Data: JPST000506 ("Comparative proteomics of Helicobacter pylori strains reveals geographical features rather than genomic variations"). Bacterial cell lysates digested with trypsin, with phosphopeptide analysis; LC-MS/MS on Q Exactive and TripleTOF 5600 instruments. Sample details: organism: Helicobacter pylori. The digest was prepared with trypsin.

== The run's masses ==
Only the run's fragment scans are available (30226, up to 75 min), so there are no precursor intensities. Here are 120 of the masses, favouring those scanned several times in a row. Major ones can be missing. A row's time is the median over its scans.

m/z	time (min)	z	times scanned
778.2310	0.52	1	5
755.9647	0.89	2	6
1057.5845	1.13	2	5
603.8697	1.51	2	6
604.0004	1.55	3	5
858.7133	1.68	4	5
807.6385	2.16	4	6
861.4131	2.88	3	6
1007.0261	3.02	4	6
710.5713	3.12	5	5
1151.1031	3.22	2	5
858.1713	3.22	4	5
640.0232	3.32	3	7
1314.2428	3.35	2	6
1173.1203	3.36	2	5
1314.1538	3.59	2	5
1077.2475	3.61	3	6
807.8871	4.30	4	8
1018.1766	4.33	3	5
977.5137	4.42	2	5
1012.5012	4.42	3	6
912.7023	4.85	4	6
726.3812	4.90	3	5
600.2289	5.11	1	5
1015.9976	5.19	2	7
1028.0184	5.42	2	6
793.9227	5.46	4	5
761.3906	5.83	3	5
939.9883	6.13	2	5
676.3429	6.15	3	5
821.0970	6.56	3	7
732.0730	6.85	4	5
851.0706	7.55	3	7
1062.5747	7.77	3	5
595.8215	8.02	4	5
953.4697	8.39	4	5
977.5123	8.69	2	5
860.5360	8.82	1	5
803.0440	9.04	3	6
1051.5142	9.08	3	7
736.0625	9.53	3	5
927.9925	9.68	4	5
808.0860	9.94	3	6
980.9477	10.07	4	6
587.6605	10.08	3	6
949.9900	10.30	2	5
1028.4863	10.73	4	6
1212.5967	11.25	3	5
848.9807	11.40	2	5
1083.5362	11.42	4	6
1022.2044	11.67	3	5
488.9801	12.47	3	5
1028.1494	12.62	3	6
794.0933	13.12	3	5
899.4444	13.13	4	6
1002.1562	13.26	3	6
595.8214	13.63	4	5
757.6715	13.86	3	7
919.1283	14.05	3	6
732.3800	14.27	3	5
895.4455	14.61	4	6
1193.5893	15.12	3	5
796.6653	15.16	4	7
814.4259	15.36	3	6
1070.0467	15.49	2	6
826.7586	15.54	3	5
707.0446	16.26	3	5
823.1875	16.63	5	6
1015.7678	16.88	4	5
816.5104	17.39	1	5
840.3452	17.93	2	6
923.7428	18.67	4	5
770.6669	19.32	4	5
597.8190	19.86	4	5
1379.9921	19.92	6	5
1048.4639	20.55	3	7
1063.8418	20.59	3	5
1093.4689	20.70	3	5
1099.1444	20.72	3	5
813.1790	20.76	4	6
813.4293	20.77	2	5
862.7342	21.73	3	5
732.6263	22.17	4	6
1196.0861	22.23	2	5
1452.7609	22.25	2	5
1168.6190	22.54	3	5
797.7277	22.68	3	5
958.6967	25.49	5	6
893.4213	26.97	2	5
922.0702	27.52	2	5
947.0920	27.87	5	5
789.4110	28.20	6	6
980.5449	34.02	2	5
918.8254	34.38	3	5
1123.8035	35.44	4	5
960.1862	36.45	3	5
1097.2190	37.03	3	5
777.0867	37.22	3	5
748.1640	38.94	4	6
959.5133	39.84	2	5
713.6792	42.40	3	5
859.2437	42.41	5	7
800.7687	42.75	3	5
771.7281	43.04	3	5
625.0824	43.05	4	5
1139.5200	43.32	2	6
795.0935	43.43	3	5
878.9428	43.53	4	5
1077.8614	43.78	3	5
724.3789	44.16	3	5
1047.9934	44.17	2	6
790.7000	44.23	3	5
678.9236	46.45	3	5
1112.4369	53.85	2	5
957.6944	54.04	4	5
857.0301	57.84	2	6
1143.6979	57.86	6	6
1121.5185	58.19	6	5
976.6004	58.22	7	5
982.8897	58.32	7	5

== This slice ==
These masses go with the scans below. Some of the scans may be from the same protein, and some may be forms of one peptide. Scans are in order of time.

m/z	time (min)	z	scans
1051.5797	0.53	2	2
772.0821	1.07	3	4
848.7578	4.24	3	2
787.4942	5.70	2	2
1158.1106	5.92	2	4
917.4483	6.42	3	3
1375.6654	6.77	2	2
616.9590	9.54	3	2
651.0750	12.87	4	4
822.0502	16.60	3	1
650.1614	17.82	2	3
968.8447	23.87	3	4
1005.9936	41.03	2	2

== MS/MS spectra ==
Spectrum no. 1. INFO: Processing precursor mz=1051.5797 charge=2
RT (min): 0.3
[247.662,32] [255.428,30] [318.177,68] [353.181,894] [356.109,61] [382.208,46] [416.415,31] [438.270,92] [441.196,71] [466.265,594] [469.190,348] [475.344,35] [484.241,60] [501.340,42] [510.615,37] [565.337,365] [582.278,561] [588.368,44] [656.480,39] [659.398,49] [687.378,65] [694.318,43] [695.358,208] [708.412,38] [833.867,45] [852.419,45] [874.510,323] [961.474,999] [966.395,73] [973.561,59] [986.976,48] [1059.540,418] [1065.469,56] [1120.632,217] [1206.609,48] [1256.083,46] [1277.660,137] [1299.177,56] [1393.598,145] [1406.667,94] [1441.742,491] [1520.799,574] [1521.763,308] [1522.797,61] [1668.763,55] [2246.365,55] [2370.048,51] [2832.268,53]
Rank 1: QIQLVGDDLFVTNASLLQK, probability 0.45 or QIQLVGDDLFVTNASILQK, probability 0.45
These differ only by I and L, which have the same mass.
Source protein: Enolase (eno, P48285)
Ion assignments for the first candidate: y4 501.340, y5 588.368, y6 659.398, y8 874.510, y9 973.561, y10 1120.632, y14 1520.799, b3-17 353.181, b4-17 466.265, b5-17 565.337, b8-17 852.419

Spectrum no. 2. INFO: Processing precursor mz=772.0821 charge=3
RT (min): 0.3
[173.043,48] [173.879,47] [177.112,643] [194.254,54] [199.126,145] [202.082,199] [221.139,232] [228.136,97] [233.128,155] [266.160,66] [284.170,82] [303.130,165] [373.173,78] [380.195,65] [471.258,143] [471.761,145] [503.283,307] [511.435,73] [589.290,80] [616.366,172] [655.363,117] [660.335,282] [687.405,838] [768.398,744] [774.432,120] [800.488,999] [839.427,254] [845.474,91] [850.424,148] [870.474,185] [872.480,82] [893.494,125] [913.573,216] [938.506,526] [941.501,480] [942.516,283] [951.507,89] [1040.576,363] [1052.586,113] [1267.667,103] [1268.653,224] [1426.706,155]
Rank 1: SNTPYPTLLNDNALLALLQDK, probability 0.90
Source protein: a variant or close relative of Menaquinone biosynthesis decarboxylase (HG562_05125, A0AAE7TR32)
Ion assignments: y4 503.283, y5 616.366, y6 687.405, y7 800.488, y8 913.573, b2 202.082, b3 303.130, y3-17 373.173, y12-18(2+) 655.363

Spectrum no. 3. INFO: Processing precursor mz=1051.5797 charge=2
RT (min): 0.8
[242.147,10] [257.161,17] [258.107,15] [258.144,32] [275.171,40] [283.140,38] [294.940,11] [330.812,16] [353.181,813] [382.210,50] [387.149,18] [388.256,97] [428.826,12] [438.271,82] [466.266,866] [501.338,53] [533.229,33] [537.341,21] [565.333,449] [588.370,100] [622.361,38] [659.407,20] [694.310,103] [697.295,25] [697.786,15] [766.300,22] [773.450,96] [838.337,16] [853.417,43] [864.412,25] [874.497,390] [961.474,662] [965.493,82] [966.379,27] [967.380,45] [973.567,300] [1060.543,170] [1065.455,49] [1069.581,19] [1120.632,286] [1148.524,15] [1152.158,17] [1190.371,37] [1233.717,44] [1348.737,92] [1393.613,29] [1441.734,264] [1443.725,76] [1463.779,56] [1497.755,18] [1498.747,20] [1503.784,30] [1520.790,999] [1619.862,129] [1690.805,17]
Rank 1: QIQLVGDDLFVTNASLLQK, probability 0.50 or QIQLVGDDLFVTNASILQK, probability 0.50
These differ only by I and L, which have the same mass.
Source protein: Enolase (eno, P48285)
Ion assignments for the first candidate: y2 275.171, y3 388.256, y4 501.338, y5 588.370, y6 659.407, y7 773.450, y8 874.497, y9 973.567, y10 1120.632, y11 1233.717, y12 1348.737, y13 1463.779, y14 1520.790, y15 1619.862, b2 242.147, y2-18 257.161, y2-17 258.144, b3-17 353.181, b4-17 466.266, b5-17 565.333, b9-17 965.493, b14-17 1497.755, int VGDD 387.149, b14-17 iso1 1498.747

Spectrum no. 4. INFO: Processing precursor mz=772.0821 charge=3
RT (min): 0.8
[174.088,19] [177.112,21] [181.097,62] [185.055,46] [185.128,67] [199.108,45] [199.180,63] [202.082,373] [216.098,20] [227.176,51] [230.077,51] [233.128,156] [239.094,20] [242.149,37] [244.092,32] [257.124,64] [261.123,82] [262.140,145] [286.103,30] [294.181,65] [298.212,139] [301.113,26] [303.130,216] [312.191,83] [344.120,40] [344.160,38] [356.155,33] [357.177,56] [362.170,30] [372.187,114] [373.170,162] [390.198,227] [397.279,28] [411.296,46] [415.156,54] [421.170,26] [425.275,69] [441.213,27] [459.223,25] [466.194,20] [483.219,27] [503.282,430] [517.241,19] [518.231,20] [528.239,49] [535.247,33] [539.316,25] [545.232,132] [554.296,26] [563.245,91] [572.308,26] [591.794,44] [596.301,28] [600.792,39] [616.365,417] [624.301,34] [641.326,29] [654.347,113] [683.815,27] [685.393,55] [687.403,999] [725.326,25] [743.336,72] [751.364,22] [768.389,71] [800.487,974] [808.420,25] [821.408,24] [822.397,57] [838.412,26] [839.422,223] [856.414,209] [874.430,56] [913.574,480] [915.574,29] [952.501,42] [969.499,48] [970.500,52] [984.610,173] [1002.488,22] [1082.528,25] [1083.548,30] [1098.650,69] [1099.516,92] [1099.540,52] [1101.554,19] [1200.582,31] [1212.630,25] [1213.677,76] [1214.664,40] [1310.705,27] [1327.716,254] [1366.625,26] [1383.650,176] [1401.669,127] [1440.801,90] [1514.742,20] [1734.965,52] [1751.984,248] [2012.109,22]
Same precursor as scan 2. Recurring here: scan 2's b2, b3, y4, y5, y6, y7 and y8.
Rank 1: SNTPYPTLLNDNALLALLQDK, probability 0.99
Source protein: a variant or close relative of Menaquinone biosynthesis decarboxylase (HG562_05125, A0AAE7TR32)
Ion assignments: y2 262.140, y3 390.198, y4 503.282, y5 616.365, y6 687.403, y7 800.487, y8 913.574, y9 984.610, y10 1098.650, y11 1213.677, y12 1327.716, y13 1440.801, y16 1751.984, y18 2012.109, b2 202.082, b3 303.130, b5 563.245, b8 874.430, b10 1101.554, b13 1401.669, b14 1514.742, y3-18 372.187, y3-17 373.170, y12-17 1310.705, y16-17 1734.965, b2-17 185.055, b3-17 286.103, b5-18 545.232, b7-18 743.336, b8-18 856.414, b9-18 969.499, b10-18 1083.548, b13-18 1383.650, a2 174.088, a5 535.247, int TP-18 181.097, int AL 185.128, int TP 199.108, int LL-28 199.180, int NT 216.098, int LL 227.176, int ND 230.077, int PY-28 233.128, int LQ 242.149, int QD 244.092, int PY 261.123, int PTL-18 294.181, int ALL 298.212, int DNA 301.113, int PTL 312.191, int NDN 344.120, int TPY-18 344.160, int LQD 357.177, int TPY 362.170, int LLAL 411.296, int NDNA 415.156, int PTLL 425.275, int TPYP 459.223, int PTLLN 539.316, int PYPTL 572.308, int PTLLND 654.347, int PYPTLL 685.393, b9-18 iso1 970.500

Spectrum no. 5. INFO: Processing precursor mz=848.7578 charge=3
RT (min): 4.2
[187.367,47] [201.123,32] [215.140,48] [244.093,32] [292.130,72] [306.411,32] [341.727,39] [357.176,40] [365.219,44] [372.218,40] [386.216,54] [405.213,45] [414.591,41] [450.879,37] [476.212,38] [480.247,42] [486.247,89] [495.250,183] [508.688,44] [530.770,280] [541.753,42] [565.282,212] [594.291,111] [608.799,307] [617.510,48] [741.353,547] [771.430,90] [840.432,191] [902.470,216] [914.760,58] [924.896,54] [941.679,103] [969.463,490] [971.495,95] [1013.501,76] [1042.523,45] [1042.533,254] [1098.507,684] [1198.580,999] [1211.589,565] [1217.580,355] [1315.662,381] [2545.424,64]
Rank 1: AQLHHAIMSASSVIEEVFNDFAK, probability 0.99
Source protein: 2-oxoacid:ferredoxin oxidoreductase subunit alpha (HGK51_05280, A0ABD7CCW7)
Ion assignments: y3 365.219, y4 480.247, y5 594.291, y6 741.353, y7 840.432, y8 969.463, y9 1098.507, y10 1211.589, b7 771.430, b7(2+) 386.216, b8 902.470, b9(2+) 495.250, b10(2+) 530.770, y2-17 201.123, b9-18 971.495, b9-18(2+) 486.247, b10-18 1042.523, b11-18(2+) 565.282, b12-17 1217.580, b12-18(2+) 608.799, b13-18 1315.662, int VFND 476.212

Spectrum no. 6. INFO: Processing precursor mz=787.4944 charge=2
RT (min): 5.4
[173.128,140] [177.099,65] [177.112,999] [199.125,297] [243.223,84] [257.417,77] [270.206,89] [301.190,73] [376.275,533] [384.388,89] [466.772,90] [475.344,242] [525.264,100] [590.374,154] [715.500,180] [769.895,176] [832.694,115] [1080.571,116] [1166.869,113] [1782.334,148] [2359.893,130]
Rank 1: unassigned

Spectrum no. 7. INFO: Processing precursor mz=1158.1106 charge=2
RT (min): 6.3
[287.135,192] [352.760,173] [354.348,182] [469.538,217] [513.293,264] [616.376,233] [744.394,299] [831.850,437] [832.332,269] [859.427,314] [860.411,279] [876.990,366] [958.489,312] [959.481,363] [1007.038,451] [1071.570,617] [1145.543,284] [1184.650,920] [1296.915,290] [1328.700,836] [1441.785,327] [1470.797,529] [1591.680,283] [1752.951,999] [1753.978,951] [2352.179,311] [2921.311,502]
Rank 1: SNTPYPTLLDDNALLALLQDK, probability 0.90
Source protein: a variant or close relative of Menaquinone biosynthesis decarboxylase (HG562_05125, A0AAE7TR32)
Ion assignments: y5 616.376, y12 1328.700, y13 1441.785, y16 1752.951, y16(2+) 876.990, y18(2+) 1007.038

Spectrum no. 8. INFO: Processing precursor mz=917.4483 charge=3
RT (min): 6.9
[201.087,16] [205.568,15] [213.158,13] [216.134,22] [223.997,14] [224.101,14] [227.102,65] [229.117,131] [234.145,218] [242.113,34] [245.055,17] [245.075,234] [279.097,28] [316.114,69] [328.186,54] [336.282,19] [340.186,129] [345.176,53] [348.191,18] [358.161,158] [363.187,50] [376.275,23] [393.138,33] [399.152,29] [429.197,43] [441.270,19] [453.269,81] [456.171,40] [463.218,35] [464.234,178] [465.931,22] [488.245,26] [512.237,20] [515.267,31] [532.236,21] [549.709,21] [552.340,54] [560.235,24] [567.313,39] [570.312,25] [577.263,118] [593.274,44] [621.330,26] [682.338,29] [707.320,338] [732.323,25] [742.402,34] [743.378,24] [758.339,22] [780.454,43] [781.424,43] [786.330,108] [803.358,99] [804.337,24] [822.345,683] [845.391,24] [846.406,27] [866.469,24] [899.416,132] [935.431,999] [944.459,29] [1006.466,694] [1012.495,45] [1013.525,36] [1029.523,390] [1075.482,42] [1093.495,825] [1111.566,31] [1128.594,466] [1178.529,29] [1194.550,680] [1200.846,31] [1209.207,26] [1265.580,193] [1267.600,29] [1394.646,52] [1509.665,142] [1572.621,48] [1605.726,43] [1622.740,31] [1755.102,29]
Rank 1: ALYDNPEILVLDEATSALDNETESK, probability 0.99
Source protein: Multidrug transporter (BB406_02695, A0A083YGM0)
Ion assignments: y2 234.145, y3 363.187, y4 464.234, y5 593.274, y6 707.320, y7 822.345, y8 935.431, y9 1006.466, y10 1093.495, y11 1194.550, y12 1265.580, y14 1509.665, y15 1622.740, b3 348.191, b4 463.218, b5 577.263, b7 803.358, b9 1029.523, b10 1128.594, y2-18 216.134, y3-18 345.176, y7-18 804.337, y10-18 1075.482, y15-17 1605.726, b5-17 560.235, b7-17 786.330, b8-17 899.416, b9-17 1012.495, b10-17 1111.566, int EA 201.087, int LV 213.158, int PE 227.102, int LD 229.117, int DE 245.075, int YD 279.097, int DEA 316.114, int VLD 328.186, int PEI 340.186, int LDE 358.161, int YDN 393.138, int LDEA 429.197, int LVLD 441.270, int PEIL 453.269, int DNPE 456.171, int PEILV 552.340

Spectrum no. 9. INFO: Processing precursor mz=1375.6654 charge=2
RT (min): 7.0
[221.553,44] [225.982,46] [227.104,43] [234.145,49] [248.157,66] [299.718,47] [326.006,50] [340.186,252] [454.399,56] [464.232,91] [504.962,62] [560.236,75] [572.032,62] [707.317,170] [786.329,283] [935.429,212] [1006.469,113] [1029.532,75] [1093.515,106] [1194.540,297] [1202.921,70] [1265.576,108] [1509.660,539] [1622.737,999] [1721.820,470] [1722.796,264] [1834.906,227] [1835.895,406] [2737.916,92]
The same neutral mass as scan 8, in a different charge state and at about the same time. Recurring here: scan 8's y6, y8, y9, y10, y11, y12, y14 and y15.
Rank 1: ALYDNPEILVLDEATSALDNETESK, probability 0.99
Source protein: Multidrug transporter (BB406_02695, A0A083YGM0)
Ion assignments: y2 234.145, y4 464.232, y6 707.317, y8 935.429, y9 1006.469, y10 1093.515, y11 1194.540, y12 1265.576, y14 1509.660, y15 1622.737, y16 1721.820, y17 1834.906, b9 1029.532, b5-17 560.236, b7-17 786.329, int PE 227.104, int PEI 340.186, y17 iso1 1835.895

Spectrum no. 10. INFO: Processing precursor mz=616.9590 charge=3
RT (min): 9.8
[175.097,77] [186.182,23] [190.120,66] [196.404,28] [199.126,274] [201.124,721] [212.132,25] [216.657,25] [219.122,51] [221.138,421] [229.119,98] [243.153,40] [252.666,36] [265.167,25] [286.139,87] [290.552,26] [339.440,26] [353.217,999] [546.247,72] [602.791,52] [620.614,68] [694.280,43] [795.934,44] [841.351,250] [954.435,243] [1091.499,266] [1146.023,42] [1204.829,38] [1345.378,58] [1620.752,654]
Rank 1: DLGDLMIHLFTEEC[+57.0215]R, probability 0.99
Source protein: Ribosomal silencing factor RsfS (ybeB, A0A377IQW4)
Ion assignments: y5 694.280, y6 841.351, y7 954.435, y8 1091.499, y8(2+) 546.247, y9(2+) 602.791, y13 1620.752, b2 229.119, b3 286.139, a2 201.124

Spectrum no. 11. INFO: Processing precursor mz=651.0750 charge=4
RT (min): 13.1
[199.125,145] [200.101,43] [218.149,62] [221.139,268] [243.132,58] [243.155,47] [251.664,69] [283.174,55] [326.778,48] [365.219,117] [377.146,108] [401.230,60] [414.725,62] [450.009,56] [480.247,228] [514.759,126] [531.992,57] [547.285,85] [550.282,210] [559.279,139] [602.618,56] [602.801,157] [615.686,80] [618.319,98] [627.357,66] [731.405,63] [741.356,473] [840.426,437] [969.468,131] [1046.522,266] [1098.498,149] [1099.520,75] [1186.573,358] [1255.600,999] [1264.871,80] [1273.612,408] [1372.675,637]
Rank 1: AQLH[+57.0215]HAIMSASSVIEEVFNDFAK, probability 0.30 or AQLHH[+57.0215]AIMSASSVIEEVFNDFAK, probability 0.30 or [+57.0215]-AQLHHAIMSASSVIEEVFNDFAK, probability 0.05 or something unlisted, probability 0.35
Positional isomers that this scan does not fully resolve.
Source protein: 2-oxoacid:ferredoxin oxidoreductase subunit alpha (HGK51_05280, A0ABD7CCW7), if the peptide is right
Ion assignments for the first candidate: y2 218.149, y3 365.219, y4 480.247, y6 741.356, y7 840.426, y8 969.468, y9 1098.498, b2 200.101, b7(2+) 414.725, b9 1046.522, b10(2+) 559.279, b11(2+) 602.801, b9-18(2+) 514.759, b10-18(2+) 550.282, b11-18 1186.573, b12-18 1273.612, b13-18 1372.675, int IE 243.132, int FND 377.146

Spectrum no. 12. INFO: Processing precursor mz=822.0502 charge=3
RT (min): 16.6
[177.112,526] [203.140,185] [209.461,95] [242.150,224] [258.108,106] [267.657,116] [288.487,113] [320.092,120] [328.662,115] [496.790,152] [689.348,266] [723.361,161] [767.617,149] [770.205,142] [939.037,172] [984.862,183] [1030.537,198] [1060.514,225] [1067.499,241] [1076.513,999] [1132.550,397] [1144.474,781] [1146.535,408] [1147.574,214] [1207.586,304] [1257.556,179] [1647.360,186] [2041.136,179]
Rank 1: D[+57.0215]M[+15.9949]TIAHLC[+57.0215]EIFEEINEDALK, probability 0.20 or [+57.0215]-DM[+15.9949]TIAHLC[+57.0215]EIFEEINEDALK, probability 0.20 or something unlisted, probability 0.60
Positional isomers that this scan does not fully resolve.
Source protein: 2-oxoacid:ferredoxin oxidoreductase subunit alpha (HGK51_05280, A0ABD7CCW7), if the peptide is right
Ion assignments for the first candidate: y6 689.348, y9 1060.514, y10 1207.586, y19(2+) 1146.535, b2 320.092, b9 1144.474, b10 1257.556

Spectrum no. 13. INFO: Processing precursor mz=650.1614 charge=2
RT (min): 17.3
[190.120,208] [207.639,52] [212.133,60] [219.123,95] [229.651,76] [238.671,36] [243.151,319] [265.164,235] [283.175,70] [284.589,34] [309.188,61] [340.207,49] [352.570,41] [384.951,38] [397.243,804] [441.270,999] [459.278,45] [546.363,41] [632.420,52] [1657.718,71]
Rank 1: no peptide assigned

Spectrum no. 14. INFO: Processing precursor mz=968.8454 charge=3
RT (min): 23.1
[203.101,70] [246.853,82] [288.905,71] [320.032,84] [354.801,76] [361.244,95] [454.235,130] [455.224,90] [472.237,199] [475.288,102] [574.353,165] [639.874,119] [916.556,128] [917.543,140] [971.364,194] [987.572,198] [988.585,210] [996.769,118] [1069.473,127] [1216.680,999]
Rank 1: TTTSVIDTTNDAQNLLTQAQTIVNTLK, probability 0.90
Source protein: Outer membrane protein HopQ (hopQ, A0A377RXJ4)
Ion assignments: y3 361.244, y4 475.288, y5 574.353, y8 916.556, y9 987.572, y11 1216.680, b2 203.101, b5-18 472.237

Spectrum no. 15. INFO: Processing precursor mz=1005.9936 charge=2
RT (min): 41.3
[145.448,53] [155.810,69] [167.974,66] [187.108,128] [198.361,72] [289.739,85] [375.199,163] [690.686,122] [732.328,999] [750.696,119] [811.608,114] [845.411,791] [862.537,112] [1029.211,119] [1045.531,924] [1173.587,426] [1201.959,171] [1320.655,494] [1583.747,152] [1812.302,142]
Rank 1: SVLEDFFQSLINQDEAR, probability 0.90
Source protein: DNA polymerase III subunit gamma/tau (dnaX, A0A2A6XF05)
Ion assignments: y3 375.199, y6 732.328, y7 845.411, y9 1045.531, y10 1173.587, y11 1320.655, b2 187.108

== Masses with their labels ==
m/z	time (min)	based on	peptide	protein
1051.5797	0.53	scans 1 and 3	QIQLVGDDLFVTNASLLQK (I or L uncertain)	eno
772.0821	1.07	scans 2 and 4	SNTPYPTLLNDNALLALLQDK	a variant or close relative of Menaquinone biosynthesis decarboxylase (A0AAE7TR32)
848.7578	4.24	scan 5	AQLHHAIMSASSVIEEVFNDFAK	2-oxoacid:ferredoxin oxidoreductase subunit alpha (A0ABD7CCW7)
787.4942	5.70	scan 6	not assigned	-
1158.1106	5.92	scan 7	SNTPYPTLLDDNALLALLQDK	a variant or close relative of Menaquinone biosynthesis decarboxylase (A0AAE7TR32)
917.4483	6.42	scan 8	ALYDNPEILVLDEATSALDNETESK	Multidrug transporter (A0A083YGM0)
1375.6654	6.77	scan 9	ALYDNPEILVLDEATSALDNETESK	Multidrug transporter (A0A083YGM0)
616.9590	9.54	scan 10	DLGDLMIHLFTEEC[+57.0215]R	ybeB
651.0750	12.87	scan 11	AQLH[+57.0215]HAIMSASSVIEEVFNDFAK (only a guess)	2-oxoacid:ferredoxin oxidoreductase subunit alpha (A0ABD7CCW7), if the peptide is right
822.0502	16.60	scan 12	D[+57.0215]M[+15.9949]TIAHLC[+57.0215]EIFEEINEDALK (only a guess)	2-oxoacid:ferredoxin oxidoreductase subunit alpha (A0ABD7CCW7), if the peptide is right
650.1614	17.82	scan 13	not assigned	-
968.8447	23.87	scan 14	TTTSVIDTTNDAQNLLTQAQTIVNTLK	hopQ
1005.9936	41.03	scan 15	SVLEDFFQSLINQDEAR	dnaX

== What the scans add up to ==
- Scans 2, 4 and 7: 2 peptides of Menaquinone biosynthesis decarboxylase (HG562_05125, A0AAE7TR32) or of its close relatives.